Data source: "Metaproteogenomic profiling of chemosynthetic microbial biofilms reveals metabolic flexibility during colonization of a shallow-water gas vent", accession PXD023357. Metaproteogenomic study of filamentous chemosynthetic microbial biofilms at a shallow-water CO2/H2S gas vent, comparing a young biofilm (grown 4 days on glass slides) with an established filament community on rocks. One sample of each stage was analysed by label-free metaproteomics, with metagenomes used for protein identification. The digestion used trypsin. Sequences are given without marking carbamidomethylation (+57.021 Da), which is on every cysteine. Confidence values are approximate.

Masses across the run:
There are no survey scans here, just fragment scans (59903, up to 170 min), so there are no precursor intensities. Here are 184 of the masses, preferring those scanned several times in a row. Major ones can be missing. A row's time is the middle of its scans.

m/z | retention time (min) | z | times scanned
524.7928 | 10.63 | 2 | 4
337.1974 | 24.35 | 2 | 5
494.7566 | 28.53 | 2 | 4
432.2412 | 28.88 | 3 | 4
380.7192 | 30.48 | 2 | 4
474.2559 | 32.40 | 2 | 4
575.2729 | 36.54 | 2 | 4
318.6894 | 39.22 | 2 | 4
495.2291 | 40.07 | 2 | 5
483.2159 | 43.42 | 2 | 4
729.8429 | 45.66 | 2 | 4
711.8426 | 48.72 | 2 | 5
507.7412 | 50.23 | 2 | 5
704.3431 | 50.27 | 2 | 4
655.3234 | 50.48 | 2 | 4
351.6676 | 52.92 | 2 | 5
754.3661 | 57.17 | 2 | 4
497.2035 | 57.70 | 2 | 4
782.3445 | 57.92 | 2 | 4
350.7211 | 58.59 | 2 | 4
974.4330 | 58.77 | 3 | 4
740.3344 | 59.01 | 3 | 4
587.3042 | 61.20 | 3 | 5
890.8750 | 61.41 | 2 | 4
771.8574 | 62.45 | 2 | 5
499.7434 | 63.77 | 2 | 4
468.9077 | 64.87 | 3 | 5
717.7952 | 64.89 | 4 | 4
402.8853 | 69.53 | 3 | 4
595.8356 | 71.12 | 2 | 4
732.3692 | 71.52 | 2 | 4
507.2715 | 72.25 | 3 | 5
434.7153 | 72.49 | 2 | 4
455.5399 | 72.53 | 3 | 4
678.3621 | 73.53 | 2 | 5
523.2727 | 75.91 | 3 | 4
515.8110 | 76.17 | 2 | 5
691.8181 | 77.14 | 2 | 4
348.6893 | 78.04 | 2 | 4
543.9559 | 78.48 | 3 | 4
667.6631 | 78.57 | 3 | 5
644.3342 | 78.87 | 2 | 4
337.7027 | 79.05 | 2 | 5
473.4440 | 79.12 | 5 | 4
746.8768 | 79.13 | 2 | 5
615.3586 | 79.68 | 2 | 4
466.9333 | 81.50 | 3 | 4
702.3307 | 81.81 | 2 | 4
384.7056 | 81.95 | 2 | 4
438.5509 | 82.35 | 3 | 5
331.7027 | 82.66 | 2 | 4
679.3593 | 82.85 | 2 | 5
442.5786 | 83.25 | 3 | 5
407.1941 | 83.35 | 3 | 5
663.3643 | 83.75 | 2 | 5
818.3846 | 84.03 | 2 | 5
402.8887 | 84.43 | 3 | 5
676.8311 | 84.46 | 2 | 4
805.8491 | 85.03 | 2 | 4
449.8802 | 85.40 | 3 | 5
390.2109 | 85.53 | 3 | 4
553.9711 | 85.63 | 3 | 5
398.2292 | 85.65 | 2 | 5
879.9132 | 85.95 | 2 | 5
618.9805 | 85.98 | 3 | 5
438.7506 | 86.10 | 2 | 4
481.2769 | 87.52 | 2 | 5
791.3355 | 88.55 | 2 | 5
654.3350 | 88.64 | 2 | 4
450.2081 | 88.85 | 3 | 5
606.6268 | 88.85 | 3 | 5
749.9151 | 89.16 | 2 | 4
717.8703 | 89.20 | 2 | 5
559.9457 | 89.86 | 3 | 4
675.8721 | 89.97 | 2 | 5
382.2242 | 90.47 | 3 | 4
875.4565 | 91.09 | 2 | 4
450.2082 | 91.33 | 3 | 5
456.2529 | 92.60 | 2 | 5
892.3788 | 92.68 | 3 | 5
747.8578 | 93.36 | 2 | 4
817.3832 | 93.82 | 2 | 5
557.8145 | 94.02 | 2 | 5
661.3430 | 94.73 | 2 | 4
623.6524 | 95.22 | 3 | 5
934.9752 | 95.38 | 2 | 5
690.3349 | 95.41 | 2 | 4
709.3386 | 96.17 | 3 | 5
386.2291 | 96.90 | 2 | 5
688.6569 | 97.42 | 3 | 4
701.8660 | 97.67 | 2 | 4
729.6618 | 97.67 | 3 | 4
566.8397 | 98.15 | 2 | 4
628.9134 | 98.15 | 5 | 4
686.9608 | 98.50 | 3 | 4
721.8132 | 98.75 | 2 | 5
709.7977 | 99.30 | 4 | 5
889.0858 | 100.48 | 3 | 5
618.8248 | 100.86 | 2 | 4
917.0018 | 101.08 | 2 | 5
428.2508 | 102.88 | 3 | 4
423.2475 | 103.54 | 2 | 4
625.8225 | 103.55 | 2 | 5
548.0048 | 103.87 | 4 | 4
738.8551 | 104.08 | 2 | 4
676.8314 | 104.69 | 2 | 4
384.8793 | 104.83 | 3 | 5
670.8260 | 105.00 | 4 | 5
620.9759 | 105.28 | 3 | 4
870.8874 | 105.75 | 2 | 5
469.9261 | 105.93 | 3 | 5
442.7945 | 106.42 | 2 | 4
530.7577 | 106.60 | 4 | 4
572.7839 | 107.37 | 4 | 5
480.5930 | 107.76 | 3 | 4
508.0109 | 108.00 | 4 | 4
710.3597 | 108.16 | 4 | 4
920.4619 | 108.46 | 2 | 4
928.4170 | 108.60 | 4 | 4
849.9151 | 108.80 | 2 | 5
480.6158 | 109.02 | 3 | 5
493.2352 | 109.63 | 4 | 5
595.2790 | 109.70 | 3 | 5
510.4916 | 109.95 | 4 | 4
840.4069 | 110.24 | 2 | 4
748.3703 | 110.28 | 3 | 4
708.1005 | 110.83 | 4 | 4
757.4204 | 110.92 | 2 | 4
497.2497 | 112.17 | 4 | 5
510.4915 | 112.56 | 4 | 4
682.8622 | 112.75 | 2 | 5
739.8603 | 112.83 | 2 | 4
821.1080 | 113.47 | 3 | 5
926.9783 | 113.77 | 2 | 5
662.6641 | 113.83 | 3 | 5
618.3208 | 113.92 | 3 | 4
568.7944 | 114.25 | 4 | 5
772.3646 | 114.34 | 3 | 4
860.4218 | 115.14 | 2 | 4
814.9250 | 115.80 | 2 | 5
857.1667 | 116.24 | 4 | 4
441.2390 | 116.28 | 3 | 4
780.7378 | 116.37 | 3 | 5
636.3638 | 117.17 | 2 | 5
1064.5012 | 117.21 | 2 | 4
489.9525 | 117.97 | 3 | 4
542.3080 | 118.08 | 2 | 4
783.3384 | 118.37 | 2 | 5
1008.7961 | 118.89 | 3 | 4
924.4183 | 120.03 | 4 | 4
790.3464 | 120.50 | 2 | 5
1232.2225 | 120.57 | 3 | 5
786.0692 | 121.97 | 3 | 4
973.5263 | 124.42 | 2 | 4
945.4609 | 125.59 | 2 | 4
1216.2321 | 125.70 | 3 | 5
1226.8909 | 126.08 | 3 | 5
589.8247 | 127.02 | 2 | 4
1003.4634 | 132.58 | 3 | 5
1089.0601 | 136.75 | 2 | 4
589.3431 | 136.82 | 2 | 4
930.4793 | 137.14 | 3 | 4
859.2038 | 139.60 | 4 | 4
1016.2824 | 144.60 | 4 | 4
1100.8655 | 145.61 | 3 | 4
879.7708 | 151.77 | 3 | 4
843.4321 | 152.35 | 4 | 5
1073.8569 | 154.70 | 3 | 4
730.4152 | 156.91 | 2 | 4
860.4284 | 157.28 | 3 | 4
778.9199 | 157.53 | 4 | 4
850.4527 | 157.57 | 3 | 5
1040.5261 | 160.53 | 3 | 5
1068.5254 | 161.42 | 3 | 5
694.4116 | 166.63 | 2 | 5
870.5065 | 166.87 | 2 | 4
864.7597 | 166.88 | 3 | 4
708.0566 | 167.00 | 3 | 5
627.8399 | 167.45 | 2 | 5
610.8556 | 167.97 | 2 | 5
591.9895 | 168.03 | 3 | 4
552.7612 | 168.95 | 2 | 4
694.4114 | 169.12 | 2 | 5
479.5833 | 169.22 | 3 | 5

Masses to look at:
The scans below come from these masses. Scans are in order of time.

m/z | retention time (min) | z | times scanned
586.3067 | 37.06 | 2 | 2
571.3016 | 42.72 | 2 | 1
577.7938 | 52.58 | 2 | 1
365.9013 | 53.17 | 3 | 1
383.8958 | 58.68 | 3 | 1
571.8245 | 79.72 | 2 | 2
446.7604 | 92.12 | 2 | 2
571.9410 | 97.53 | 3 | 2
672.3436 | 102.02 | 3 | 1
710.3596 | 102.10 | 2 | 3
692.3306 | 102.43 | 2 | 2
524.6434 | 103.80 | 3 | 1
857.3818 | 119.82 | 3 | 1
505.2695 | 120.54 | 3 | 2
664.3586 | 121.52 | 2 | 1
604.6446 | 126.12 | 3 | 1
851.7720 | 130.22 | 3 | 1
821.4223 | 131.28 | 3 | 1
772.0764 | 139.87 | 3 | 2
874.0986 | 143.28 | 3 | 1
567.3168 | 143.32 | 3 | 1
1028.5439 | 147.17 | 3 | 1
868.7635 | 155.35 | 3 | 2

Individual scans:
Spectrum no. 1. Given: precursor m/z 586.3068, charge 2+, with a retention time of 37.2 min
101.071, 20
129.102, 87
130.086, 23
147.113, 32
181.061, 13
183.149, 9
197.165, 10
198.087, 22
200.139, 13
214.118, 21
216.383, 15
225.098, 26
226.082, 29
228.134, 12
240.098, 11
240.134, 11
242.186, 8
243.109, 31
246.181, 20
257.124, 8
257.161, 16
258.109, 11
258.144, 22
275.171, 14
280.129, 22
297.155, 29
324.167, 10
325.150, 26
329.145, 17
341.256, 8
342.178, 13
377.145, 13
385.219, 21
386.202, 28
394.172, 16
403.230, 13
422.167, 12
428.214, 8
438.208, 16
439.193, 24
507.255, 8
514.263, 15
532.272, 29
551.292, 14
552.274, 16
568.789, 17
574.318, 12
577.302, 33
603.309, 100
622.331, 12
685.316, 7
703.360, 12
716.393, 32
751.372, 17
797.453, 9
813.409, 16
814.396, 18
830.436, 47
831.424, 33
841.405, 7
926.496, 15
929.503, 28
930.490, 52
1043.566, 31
Assigned peaks: 147.113 (y1), 275.171 (y2), 403.230 (y3), 532.272 (y4), 603.309 (y5), 716.393 (y6), 830.436 (y7), 929.503 (y8), 243.109 (b2), 342.178 (b3), 129.102 (y1-H2O), 130.086 (y1-NH3), 257.161 (y2-H2O), 258.144 (y2-NH3), 385.219 (y3-H2O), 386.202 (y3-NH3), 514.263 (y4-H2O), 813.409 (y7-NH3), 225.098 (b2-H2O), 226.082 (b2-NH3), 324.167 (b3-H2O), 325.150 (b3-NH3), 438.208 (b4-H2O), 439.193 (b4-NH3), 551.292 (b5-H2O), 552.274 (b5-NH3), 622.331 (b6-H2O), 751.372 (b7-H2O), 101.071 (a1), 577.302 (prec-H2O²⁺), 200.139 (internal NI-CO), 214.118 (internal NV), 228.134 (internal NI), 240.098 (internal EQ-H2O), 257.124 (internal QQ), 258.109 (internal EQ), 329.145 (internal AEQ), 428.214 (internal NIAE)
Matches: {"QNVNIAEQQK": "very strong, 99%"}

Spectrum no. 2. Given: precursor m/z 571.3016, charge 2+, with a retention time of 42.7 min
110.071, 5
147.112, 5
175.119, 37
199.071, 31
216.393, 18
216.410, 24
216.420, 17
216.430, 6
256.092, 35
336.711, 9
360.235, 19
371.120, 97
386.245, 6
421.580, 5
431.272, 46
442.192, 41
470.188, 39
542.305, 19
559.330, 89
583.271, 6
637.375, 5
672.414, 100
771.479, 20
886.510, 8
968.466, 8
Assigned peaks: 175.119 (y1), 360.235 (y3), 431.272 (y4), 559.330 (y5), 672.414 (y6), 336.711 (y6²⁺), 771.479 (y7), 386.245 (y7²⁺), 886.510 (y8), 199.071 (b2), 256.092 (b3), 371.120 (b4), 470.188 (b5), 583.271 (b6), 542.305 (y5-NH3), 442.192 (a5)
Matches: {"TN[Ammonia-loss]GDVIQAGKR": "moderate, 75%"}

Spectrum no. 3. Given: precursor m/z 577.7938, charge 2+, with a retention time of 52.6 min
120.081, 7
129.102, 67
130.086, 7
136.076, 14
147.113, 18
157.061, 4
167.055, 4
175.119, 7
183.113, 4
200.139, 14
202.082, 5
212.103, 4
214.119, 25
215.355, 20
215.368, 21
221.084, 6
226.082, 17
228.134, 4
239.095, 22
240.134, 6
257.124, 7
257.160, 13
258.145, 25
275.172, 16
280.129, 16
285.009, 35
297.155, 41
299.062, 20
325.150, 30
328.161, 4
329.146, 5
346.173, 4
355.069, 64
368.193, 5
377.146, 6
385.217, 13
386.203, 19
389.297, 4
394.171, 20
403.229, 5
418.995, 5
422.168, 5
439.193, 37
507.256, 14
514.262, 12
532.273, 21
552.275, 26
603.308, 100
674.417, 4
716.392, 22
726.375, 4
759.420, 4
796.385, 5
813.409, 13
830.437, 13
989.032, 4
Compared with scan 1, this peptide measures about 17.03 Da lighter. Shared peaks include scan 1's y1, y2, y3, y4, y5, y6 and y7. Moved by the same mass: that scan's b2 to 226.082, b3 to 325.150.
Assigned peaks: 147.113 (y1), 275.172 (y2), 403.229 (y3), 532.273 (y4), 603.308 (y5), 716.392 (y6), 830.437 (y7), 226.082 (b2), 325.150 (b3), 439.193 (b4), 552.275 (b5), 129.102 (y1-H2O), 130.086 (y1-NH3), 257.160 (y2-H2O), 258.145 (y2-NH3), 385.217 (y3-H2O), 386.203 (y3-NH3), 514.262 (y4-H2O), 813.409 (y7-NH3), 422.168 (b4-NH3), 297.155 (a3), 200.139 (internal NI-CO), 214.119 (internal NV), 228.134 (internal NI), 257.124 (internal QQ), 328.161 (internal NVN), 329.146 (internal AEQ)
Matches: {"[Gln->pyro-Glu]-QNVNIAEQQK": "very strong, 99%"}

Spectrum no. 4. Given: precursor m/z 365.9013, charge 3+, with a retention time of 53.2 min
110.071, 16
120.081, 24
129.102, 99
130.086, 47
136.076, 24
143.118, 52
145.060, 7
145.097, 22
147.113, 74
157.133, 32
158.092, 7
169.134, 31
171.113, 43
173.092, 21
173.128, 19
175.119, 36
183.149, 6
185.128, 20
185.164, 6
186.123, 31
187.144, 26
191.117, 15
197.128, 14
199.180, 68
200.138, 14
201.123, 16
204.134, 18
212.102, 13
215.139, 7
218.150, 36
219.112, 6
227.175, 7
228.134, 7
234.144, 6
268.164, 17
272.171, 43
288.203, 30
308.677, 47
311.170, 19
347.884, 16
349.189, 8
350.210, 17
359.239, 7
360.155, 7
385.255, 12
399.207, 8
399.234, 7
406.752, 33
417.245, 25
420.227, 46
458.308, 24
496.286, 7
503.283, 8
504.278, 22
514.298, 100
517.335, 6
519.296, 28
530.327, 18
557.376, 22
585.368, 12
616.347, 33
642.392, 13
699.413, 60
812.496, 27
Assigned peaks: 147.113 (y1), 204.134 (y2), 417.245 (y4), 514.298 (y5), 642.392 (y6), 699.413 (y7), 350.210 (y7²⁺), 812.496 (y8), 406.752 (y8²⁺), 171.113 (b2), 129.102 (y1-H2O), 130.086 (y1-NH3), 186.123 (y2-H2O), 399.234 (y4-H2O), 143.118 (a2), 311.170 (internal PNV)
Matches: {"VAIIGKPNVGK": "very strong, 99%"}

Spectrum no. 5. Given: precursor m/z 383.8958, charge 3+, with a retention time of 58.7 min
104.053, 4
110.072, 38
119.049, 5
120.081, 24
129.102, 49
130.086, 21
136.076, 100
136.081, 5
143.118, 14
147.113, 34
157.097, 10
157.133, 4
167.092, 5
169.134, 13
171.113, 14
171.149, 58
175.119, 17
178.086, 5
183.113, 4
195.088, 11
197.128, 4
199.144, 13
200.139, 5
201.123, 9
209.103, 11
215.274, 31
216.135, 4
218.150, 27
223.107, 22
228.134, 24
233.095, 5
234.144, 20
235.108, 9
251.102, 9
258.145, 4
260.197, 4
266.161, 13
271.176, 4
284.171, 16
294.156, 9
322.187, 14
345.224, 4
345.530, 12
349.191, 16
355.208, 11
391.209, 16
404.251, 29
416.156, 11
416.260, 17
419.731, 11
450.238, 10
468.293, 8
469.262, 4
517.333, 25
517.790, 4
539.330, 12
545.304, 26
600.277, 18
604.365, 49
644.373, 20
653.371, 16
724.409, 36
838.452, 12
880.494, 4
Assigned peaks: 147.113 (y1), 284.171 (y2), 355.208 (y3), 468.293 (y4), 539.330 (y5), 653.371 (y6), 724.409 (y7), 880.494 (y9), 199.144 (b2), 129.102 (y1-H2O), 130.086 (y1-NH3), 266.161 (y2-H2O), 171.149 (a2), 228.134 (internal VAG), 322.187 (internal LAH), 110.072 (imm H)
Matches: {"VVAGVANALAHK": "very strong, 99%"}

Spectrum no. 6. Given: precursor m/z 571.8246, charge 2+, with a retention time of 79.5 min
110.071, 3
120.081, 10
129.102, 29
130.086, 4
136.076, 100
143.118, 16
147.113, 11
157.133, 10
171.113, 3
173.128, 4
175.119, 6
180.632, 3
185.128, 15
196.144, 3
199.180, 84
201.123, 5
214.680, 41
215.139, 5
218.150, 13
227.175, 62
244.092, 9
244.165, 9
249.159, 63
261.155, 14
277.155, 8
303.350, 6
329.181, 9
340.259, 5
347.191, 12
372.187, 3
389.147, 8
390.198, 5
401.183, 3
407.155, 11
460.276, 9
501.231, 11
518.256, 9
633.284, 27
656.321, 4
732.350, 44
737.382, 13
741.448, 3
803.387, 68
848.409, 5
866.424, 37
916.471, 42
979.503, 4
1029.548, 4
Assigned peaks: 147.113 (y1), 261.155 (y3), 390.198 (y4), 518.256 (y5), 633.284 (y6), 732.350 (y7), 803.387 (y8), 916.471 (y9), 1029.548 (y10), 227.175 (b2), 340.259 (b3), 129.102 (y1-H2O), 130.086 (y1-NH3), 372.187 (y4-H2O), 501.231 (y5-NH3), 979.503 (b10-NH3), 199.180 (a2), 143.118 (internal AV-CO), 157.133 (internal IA-CO), 171.113 (internal AV), 185.128 (internal IA), 244.092 (internal DQ)
Matches: {"LLIAVDQEGGK": "very strong, 99%"}
Apparently also in the isolation window: YIENYLEAK/2 at m/z 571.79, with 218.150 (y2), 277.155 (b2), 347.191 (y3), 460.276 (y4), 737.382 (y6), 866.424 (y7)

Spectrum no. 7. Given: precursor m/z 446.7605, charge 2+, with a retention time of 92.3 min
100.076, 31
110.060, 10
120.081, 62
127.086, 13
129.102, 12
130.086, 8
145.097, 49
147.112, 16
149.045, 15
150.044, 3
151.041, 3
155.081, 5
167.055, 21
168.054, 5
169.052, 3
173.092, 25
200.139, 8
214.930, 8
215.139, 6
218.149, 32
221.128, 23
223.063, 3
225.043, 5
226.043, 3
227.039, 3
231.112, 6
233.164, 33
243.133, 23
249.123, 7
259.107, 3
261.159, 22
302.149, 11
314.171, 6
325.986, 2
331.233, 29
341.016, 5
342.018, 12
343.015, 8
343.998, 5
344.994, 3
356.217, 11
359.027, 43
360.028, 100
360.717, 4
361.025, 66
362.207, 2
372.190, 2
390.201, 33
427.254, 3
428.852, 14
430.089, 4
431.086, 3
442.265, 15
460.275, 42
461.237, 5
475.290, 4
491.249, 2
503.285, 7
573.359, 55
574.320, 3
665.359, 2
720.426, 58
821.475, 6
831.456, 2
Assigned peaks: 147.112 (y1), 218.149 (y2), 331.233 (y3), 460.275 (y4), 573.359 (y5), 720.426 (y6), 360.717 (y6²⁺), 821.475 (y7), 173.092 (b2), 129.102 (y1-H2O), 130.086 (y1-NH3), 200.139 (y2-H2O), 442.265 (y4-H2O), 155.081 (b2-H2O), 302.149 (b3-H2O), 145.097 (a2), 215.139 (internal IE-CO), 221.128 (internal TF-CO), 231.112 (internal TF-H2O), 233.164 (internal FI-CO), 243.133 (internal IE), 249.123 (internal TF), 261.159 (internal FI), 314.171 (internal ELA), 356.217 (internal IEL), 362.207 (internal TFI), 372.190 (internal FIE-H2O), 390.201 (internal FIE), 427.254 (internal IELA), 491.249 (internal TFIE), 503.285 (internal FIEL), 120.081 (imm F)
Matches: {"ATFIELAK": "very strong, 99%"}

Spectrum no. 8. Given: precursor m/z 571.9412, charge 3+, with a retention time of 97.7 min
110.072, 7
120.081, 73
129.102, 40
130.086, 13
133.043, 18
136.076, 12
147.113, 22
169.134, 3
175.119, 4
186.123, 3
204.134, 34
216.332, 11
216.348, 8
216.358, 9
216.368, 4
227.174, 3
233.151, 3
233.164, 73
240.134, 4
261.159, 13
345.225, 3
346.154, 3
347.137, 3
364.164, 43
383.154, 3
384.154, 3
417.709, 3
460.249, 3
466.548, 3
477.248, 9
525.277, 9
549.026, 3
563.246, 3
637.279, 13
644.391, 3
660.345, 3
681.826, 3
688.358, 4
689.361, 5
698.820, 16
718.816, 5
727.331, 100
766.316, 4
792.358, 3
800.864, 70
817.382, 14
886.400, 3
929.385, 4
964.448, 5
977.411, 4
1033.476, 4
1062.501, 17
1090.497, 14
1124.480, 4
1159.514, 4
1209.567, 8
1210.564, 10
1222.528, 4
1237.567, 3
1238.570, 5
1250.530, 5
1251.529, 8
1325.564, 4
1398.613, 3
Assigned peaks: 147.113 (y1), 204.134 (y2), 364.164 (y3), 477.248 (y4), 637.279 (y5), 766.316 (y6), 929.385 (y7), 698.820 (y11²⁺), 727.331 (y12²⁺), 800.864 (y13²⁺), 261.159 (b2), 1237.567 (b10), 129.102 (y1-H2O), 130.086 (y1-NH3), 186.123 (y2-H2O), 346.154 (y3-H2O), 347.137 (y3-NH3), 718.816 (y12-NH3²⁺), 792.358 (y13-NH3²⁺), 233.164 (a2), 1209.567 (a10), 120.081 (imm F), 133.043 (imm C(cam)), 136.076 (imm Y), 1210.564 (a10 iso1)
Matches: {"IFGPVRDYECLCGK": "very strong, 99%"}

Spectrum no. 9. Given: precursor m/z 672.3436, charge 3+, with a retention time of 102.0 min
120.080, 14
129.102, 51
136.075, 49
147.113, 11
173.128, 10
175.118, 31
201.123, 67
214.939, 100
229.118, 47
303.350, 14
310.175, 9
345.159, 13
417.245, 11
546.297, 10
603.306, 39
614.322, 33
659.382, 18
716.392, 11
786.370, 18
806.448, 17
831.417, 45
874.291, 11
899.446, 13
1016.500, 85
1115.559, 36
Assigned peaks: nothing assigned
Matches: no reliable match

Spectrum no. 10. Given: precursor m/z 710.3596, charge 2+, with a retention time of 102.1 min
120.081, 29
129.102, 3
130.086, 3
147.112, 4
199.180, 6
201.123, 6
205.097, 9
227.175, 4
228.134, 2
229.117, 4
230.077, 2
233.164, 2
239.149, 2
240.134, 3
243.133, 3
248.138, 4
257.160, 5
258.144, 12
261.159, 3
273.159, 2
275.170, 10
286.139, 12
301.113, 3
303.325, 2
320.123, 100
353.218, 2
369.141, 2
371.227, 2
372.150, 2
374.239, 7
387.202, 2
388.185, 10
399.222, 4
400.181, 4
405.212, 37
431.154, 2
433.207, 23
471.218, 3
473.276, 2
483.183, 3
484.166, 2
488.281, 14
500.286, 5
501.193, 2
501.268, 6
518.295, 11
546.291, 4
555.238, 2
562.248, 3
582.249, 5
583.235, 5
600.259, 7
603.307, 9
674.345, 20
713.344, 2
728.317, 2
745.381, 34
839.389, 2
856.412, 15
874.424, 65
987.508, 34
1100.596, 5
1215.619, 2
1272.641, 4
Assigned peaks: 147.112 (y1), 275.170 (y2), 987.508 (y9), 1100.596 (y10), 1215.619 (y11), 1272.641 (y12), 205.097 (b2), 320.123 (b3), 433.207 (b4), 129.102 (y1-H2O), 130.086 (y1-NH3), 257.160 (y2-H2O), 258.144 (y2-NH3), 371.227 (y3-NH3), 405.212 (a4), 286.139 (internal GDL), 301.113 (internal ADN), 372.150 (internal AADN), 471.218 (internal DNIQ), 120.081 (imm F)
Matches: {"FGDLVEAADNIQK": "strong, 95%"}

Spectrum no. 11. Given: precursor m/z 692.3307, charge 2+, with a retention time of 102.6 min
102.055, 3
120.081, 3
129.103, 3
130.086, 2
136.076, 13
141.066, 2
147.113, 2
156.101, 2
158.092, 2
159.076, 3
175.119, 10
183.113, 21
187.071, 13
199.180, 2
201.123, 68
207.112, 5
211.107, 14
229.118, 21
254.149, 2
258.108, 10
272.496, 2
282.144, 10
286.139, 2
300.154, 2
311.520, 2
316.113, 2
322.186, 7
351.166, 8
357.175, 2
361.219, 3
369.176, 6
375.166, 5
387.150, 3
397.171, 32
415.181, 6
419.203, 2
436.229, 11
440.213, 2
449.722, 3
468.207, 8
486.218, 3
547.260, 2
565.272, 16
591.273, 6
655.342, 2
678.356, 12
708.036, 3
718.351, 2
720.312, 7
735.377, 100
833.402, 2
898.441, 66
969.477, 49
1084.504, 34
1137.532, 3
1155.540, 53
Assigned peaks: 175.119 (y1), 322.186 (y2), 436.229 (y3), 565.272 (y4), 678.356 (y5), 735.377 (y6), 898.441 (y7), 449.722 (y7²⁺), 969.477 (y8), 1084.504 (y9), 1155.540 (y10), 229.118 (b2), 300.154 (b3), 415.181 (b4), 486.218 (b5), 158.092 (y1-NH3), 419.203 (y3-NH3), 547.260 (y4-H2O), 718.351 (y6-NH3), 1137.532 (y10-H2O), 211.107 (b2-H2O), 282.144 (b3-H2O), 397.171 (b4-H2O), 468.207 (b5-H2O), 102.055 (a1), 201.123 (a2), 159.076 (internal AD-CO), 187.071 (internal AD), 258.108 (internal ADA), 286.139 (internal VAD), 357.175 (internal LEN), 120.081 (imm F), 136.076 (imm Y)
Matches: {"EVADAYGLENFR": "very strong, 99%"}

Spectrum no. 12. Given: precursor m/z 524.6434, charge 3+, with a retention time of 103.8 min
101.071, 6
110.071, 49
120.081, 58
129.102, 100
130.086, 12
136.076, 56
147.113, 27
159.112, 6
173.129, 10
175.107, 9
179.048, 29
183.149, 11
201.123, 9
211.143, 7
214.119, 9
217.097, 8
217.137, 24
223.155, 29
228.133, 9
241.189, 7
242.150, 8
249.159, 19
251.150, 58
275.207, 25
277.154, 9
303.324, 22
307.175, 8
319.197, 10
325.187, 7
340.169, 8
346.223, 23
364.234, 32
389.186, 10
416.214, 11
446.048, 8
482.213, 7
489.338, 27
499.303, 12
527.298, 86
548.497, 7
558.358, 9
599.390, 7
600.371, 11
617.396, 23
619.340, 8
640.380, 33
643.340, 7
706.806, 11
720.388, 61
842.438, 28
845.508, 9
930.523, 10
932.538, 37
Assigned peaks: 147.113 (y1), 275.207 (y2), 489.338 (y4), 617.396 (y5), 845.508 (y7), 932.538 (y8), 251.150 (b2), 364.234 (b3), 527.298 (b4), 640.380 (b5), 842.438 (b7), 129.102 (y1-H2O), 130.086 (y1-NH3), 599.390 (y5-H2O), 600.371 (y5-NH3), 346.223 (b3-H2O), 223.155 (a2), 499.303 (a4), 173.129 (internal IS-CO), 201.123 (internal IS), 242.150 (internal LQ), 249.159 (internal LY-CO), 277.154 (internal LY), 101.071 (imm Q), 110.071 (imm H), 136.076 (imm Y)
Matches: {"HLLYISDLQTLKK": "very strong, 99%"}

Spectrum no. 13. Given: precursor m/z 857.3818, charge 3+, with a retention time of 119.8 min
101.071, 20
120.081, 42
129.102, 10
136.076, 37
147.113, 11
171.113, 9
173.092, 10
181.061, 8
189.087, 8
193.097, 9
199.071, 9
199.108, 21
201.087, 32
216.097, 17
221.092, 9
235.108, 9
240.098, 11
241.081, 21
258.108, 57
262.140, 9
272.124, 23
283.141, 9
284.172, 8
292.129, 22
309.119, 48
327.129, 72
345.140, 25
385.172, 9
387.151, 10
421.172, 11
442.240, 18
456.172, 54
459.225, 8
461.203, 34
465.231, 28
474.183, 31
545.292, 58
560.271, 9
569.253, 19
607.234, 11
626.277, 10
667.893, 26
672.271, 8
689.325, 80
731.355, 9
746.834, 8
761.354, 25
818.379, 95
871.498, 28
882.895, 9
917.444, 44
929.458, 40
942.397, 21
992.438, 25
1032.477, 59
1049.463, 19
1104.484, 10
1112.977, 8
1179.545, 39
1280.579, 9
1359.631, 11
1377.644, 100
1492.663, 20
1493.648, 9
Assigned peaks: 147.113 (y1), 284.172 (y2), 442.240 (y4), 761.354 (y7), 818.379 (y8), 917.444 (y9), 459.225 (y9²⁺), 1032.477 (y10), 1179.545 (y11), 1280.579 (y12), 1377.644 (y13), 689.325 (y13²⁺), 1492.663 (y14), 746.834 (y14²⁺), 992.438 (y19²⁺), 345.140 (b3), 474.183 (b4), 129.102 (y1-H2O), 1359.631 (y13-H2O), 1104.484 (y21-H2O²⁺), 199.071 (b2-H2O), 327.129 (b3-H2O), 456.172 (b4-H2O), 569.253 (b5-H2O), 626.277 (b6-H2O), 189.087 (a2), 171.113 (internal LG), 173.092 (internal AE-CO), 193.097 (internal GY-CO), 199.108 (internal PT), 201.087 (internal AE), 216.097 (internal SQ), 221.092 (internal GY), 235.108 (internal YA), 240.098 (internal QE-H2O), 258.108 (internal QE), 272.124 (internal AEA), 292.129 (internal GYA), 385.172 (internal ADPT), 387.151 (internal AEAD), 421.172 (internal GYAE), 461.203 (internal DPTF), 560.271 (internal PTFDV), 101.071 (imm Q), 120.081 (imm F), 136.076 (imm Y)
Matches: {"ESQELGYAEADPTFDVGGFDASHK": "very strong, 98%"}

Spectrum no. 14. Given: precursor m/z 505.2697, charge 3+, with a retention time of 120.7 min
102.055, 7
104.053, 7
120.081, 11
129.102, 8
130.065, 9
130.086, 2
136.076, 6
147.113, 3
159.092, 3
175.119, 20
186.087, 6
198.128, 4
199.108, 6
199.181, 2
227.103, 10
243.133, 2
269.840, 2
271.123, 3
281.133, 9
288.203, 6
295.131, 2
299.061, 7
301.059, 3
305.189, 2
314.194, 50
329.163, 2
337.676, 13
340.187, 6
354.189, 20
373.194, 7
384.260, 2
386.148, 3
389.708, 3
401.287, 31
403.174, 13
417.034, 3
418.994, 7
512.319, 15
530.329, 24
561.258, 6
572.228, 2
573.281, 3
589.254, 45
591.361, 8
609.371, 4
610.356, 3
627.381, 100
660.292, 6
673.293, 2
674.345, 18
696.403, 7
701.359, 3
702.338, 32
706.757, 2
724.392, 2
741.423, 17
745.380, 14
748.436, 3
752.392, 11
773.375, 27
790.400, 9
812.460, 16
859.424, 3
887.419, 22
Assigned peaks: nothing assigned
Matches: none found

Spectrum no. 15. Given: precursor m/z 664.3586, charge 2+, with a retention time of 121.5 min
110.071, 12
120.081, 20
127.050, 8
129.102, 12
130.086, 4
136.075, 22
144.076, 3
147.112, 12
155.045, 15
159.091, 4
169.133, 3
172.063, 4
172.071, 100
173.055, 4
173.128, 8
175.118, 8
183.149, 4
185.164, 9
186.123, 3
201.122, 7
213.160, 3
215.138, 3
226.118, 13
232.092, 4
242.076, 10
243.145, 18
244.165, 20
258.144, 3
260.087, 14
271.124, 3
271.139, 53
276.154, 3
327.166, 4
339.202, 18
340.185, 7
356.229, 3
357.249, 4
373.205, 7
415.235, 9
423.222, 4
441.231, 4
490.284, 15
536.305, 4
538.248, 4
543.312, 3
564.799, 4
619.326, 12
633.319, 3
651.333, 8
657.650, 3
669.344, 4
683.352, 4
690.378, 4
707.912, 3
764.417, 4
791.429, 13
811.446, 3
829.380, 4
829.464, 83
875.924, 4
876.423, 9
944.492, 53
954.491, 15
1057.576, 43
Assigned peaks: 147.112 (y1), 276.154 (y2), 490.284 (y4), 619.326 (y5), 829.464 (y7), 415.235 (y7²⁺), 944.492 (y8), 1057.576 (y9), 172.071 (b2), 271.139 (b3), 129.102 (y1-H2O), 130.086 (y1-NH3), 258.144 (y2-H2O), 811.446 (y7-H2O), 155.045 (b2-NH3), 144.076 (a2), 243.145 (a3), 185.164 (internal VI-CO), 213.160 (internal VI), 215.138 (internal TI), 340.185 (internal PLE), 441.231 (internal PLET)
Matches: {"GNVIDPLETIEK": "very strong, 99%"}

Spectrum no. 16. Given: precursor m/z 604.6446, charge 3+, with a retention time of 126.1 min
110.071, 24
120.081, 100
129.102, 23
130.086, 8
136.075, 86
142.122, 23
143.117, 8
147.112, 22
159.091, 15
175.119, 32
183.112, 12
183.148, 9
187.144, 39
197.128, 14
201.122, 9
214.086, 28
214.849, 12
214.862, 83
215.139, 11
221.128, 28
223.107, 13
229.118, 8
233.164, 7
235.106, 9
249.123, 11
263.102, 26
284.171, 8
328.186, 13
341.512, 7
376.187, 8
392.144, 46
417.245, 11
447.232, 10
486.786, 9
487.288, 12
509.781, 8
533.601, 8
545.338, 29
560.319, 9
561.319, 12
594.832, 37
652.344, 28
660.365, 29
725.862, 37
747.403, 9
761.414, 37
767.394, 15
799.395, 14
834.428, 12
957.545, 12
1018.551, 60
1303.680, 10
Assigned peaks: 175.119 (y1), 417.245 (y3), 545.338 (y4), 660.365 (y5), 761.414 (y6), 1018.551 (y9), 509.781 (y9²⁺), 594.832 (y11²⁺), 1303.680 (y12), 652.344 (y12²⁺), 725.862 (y13²⁺), 799.395 (y14²⁺), 215.139 (b2), 767.394 (y14-CH4SO²⁺), 197.128 (b2-H2O), 187.144 (a2), 183.112 (internal SL-H2O), 201.122 (internal SL), 221.128 (internal TF-CO), 249.123 (internal TF), 120.081 (imm F)
Matches: {"ITFM[Oxidation]DGLGSLTDKIER": "very strong, 99%"}

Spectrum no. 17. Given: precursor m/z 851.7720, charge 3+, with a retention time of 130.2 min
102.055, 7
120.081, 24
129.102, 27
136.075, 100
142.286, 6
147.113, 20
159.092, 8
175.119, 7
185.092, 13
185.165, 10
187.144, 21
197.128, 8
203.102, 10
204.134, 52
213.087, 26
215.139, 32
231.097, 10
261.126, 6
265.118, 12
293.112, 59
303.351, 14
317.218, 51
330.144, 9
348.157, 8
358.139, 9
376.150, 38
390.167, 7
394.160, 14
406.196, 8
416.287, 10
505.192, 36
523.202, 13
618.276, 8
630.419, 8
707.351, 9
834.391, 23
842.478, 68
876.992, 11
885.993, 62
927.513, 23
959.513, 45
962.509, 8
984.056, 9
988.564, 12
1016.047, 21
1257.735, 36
Assigned peaks: 147.113 (y1), 204.134 (y2), 317.218 (y3), 416.287 (y4), 630.419 (y6), 988.564 (y9), 1257.735 (y12), 842.478 (y16²⁺), 885.993 (y17²⁺), 959.513 (y18²⁺), 1016.047 (y19²⁺), 231.097 (b2), 394.160 (b3), 523.202 (b4), 129.102 (y1-H2O), 876.992 (y17-H2O²⁺), 927.513 (y18-CH4SO²⁺), 984.056 (y19-CH4SO²⁺), 213.087 (b2-H2O), 376.150 (b3-H2O), 505.192 (b4-H2O), 618.276 (b5-H2O), 102.055 (a1), 203.102 (a2), 185.092 (internal SP), 187.144 (internal TL-CO), 197.128 (internal TL-H2O), 215.139 (internal TL), 261.126 (internal IM[Oxidation]), 265.118 (internal TY), 293.112 (internal YE), 348.157 (internal IM[Oxidation]S), 390.167 (internal EIM[Oxidation]), 406.196 (internal YEI), 136.075 (imm Y)
Matches: {"ETYEIM[Oxidation]SPESIGLVKDDTLVLGK": "very strong, 99%"}

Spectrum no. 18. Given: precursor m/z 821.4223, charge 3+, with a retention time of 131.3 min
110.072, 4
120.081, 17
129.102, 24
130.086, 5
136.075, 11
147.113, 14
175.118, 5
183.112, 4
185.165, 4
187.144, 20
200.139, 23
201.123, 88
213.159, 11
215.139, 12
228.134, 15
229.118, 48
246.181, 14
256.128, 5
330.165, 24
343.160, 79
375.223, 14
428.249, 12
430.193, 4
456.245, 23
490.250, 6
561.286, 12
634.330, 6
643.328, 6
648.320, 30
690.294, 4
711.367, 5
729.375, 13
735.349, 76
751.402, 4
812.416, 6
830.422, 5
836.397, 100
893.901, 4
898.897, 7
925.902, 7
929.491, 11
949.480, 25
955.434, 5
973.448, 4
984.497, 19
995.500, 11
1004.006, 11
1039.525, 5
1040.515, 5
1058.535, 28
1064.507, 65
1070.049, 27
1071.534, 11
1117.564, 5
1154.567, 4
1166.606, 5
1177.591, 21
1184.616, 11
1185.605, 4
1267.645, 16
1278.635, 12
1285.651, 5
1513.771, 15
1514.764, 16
Assigned peaks: nothing assigned
Matches: not identified

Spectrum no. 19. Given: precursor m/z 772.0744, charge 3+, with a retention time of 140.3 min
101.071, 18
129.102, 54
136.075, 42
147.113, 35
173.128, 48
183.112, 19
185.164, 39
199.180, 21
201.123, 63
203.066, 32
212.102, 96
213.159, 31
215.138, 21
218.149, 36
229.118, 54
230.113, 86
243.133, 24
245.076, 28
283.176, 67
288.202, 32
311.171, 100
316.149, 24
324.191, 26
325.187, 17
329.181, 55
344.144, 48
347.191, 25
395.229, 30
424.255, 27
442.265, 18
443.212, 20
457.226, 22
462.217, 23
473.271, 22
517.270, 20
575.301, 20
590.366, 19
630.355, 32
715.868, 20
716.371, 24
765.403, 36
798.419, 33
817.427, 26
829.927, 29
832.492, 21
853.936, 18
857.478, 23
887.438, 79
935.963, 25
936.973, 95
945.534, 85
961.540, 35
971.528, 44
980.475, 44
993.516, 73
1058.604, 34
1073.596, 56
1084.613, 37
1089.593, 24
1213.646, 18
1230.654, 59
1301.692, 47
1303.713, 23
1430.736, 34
Assigned peaks: 147.113 (y1), 218.149 (y2), 347.191 (y3), 462.217 (y4), 575.301 (y5), 817.427 (y7), 1058.604 (y9), 1230.654 (y11), 1301.692 (y12), 1430.736 (y13), 715.868 (y13²⁺), 765.403 (y14²⁺), 829.927 (y15²⁺), 887.438 (y16²⁺), 936.973 (y17²⁺), 993.516 (y18²⁺), 230.113 (b3), 329.181 (b4), 442.265 (b5), 129.102 (y1-H2O), 201.123 (y2-NH3), 212.102 (b3-H2O), 311.171 (b4-H2O), 424.255 (b5-H2O), 101.071 (a2), 185.164 (internal VI-CO), 213.159 (internal VI), 215.138 (internal EL-CO), 229.118 (internal EV), 243.133 (internal EL), 245.076 (internal DE), 344.144 (internal VDE), 443.212 (internal VDEV), 457.226 (internal IVDE), 716.371 (y13²⁺ iso1)
Matches: {"GATVIVDEVEAGDIKELIDEAK": "very strong, 99%"}

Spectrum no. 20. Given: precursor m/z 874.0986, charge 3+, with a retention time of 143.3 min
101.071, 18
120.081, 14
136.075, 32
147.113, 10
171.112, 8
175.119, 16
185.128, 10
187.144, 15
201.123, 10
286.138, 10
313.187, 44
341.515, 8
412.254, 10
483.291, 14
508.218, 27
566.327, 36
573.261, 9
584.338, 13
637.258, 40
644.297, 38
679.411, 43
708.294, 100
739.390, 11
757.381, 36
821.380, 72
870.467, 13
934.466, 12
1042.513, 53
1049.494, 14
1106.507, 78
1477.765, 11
Assigned peaks: 175.119 (y1), 508.218 (y4), 637.258 (y5), 708.294 (y6), 821.380 (y7), 934.466 (y8), 1049.494 (y9), 1106.507 (y10), 185.128 (b2), 313.187 (b3), 412.254 (b4), 483.291 (b5), 584.338 (b6), 573.261 (y5-CH4SO), 644.297 (y6-CH4SO), 757.381 (y7-CH4SO), 870.467 (y8-CH4SO), 1042.513 (y10-CH4SO), 566.327 (b6-H2O), 679.411 (b7-H2O), 171.112 (internal VA), 201.123 (internal IS), 286.138 (internal IGD), 101.071 (imm Q)
Matches: {"IAQVATISANSDETIGDLIAEAM[Oxidation]DR": "very strong, 99%"}

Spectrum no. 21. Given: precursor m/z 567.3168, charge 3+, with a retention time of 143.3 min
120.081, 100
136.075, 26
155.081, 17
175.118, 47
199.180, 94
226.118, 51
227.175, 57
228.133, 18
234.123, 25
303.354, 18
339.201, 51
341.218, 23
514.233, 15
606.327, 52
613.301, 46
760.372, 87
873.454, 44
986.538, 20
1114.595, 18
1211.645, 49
Assigned peaks: 175.118 (y1), 514.233 (y4), 613.301 (y5), 760.372 (y6), 873.454 (y7), 986.538 (y8), 1114.595 (y10), 1211.645 (y11), 606.327 (y11²⁺), 227.175 (b2), 341.218 (b3), 199.180 (a2), 155.081 (internal PG), 226.118 (internal PGA), 228.133 (internal LN), 339.201 (internal PGAL), 120.081 (imm F)
Matches: {"LLNFPGALIFVSHDR picked at isotope +1": "very strong, 99%"}

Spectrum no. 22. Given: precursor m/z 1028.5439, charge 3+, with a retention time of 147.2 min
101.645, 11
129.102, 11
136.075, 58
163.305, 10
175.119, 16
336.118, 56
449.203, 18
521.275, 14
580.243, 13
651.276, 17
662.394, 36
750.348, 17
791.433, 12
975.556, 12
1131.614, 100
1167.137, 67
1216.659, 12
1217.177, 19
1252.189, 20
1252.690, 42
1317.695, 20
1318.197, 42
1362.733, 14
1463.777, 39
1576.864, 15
Assigned peaks: 175.119 (y1), 662.394 (y5), 791.433 (y6), 975.556 (y8), 1362.733 (y12), 1463.777 (y13), 1576.864 (y14), 1131.614 (y21²⁺), 1167.137 (y22²⁺), 1216.659 (y23²⁺), 1252.189 (y24²⁺), 1317.695 (y25²⁺), 336.118 (b3), 449.203 (b4), 580.243 (b5), 651.276 (b6), 750.348 (b7), 136.075 (imm Y), 1252.690 (y24²⁺ iso1), 1318.197 (y25²⁺ iso1)
Matches: {"N[Deamidated]GYLMAVAPTSSISILTGTTQAIEPVYKR picked at isotope +1": "strong, 90%"}

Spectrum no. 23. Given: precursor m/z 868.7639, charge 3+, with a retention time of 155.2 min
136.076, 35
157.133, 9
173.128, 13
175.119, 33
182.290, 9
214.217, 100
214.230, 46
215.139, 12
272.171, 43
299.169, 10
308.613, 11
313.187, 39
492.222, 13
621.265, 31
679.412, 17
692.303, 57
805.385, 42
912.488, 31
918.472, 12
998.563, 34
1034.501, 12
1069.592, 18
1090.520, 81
Compared with scan 20, this peptide measures about 16.00 Da lighter. Shared peaks include that scan's b3 and y1. Shifted by that mass: that scan's y4 to 492.222, y5 to 621.265, y6 to 692.303, y7 to 805.385, y8 to 918.472.
Assigned peaks: 175.119 (y1), 492.222 (y4), 621.265 (y5), 692.303 (y6), 805.385 (y7), 918.472 (y8), 1090.520 (y10), 313.187 (b3), 679.412 (b7-H2O), 157.133 (a2), 215.139 (internal TI), 299.169 (internal AQV)
Matches: {"IAQVATISANSDETIGDLIAEAMDR": "strong, 90%"}

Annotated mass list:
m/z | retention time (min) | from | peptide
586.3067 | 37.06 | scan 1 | QNVNIAEQQK
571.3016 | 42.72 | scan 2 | TN[Ammonia-loss]GDVIQAGKR (uncertain)
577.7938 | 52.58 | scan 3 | [Gln->pyro-Glu]-QNVNIAEQQK
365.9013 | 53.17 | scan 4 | VAIIGKPNVGK
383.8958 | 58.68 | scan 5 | VVAGVANALAHK
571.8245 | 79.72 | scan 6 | LLIAVDQEGGK
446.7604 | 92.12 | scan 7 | ATFIELAK
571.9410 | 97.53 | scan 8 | IFGPVRDYECLCGK
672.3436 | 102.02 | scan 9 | unlabelled
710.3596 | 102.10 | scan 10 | FGDLVEAADNIQK
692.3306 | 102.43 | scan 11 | EVADAYGLENFR
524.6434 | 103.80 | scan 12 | HLLYISDLQTLKK
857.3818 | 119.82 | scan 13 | ESQELGYAEADPTFDVGGFDASHK
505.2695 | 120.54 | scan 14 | unlabelled
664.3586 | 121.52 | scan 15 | GNVIDPLETIEK
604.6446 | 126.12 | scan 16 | ITFM[Oxidation]DGLGSLTDKIER
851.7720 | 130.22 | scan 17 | ETYEIM[Oxidation]SPESIGLVKDDTLVLGK
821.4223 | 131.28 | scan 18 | unlabelled
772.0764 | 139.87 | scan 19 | GATVIVDEVEAGDIKELIDEAK
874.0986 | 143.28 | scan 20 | IAQVATISANSDETIGDLIAEAM[Oxidation]DR
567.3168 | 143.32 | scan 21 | LLNFPGALIFVSHDR picked at isotope +1
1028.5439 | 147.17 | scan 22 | N[Deamidated]GYLMAVAPTSSISILTGTTQAIEPVYKR picked at isotope +1
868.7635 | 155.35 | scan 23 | IAQVATISANSDETIGDLIAEAMDR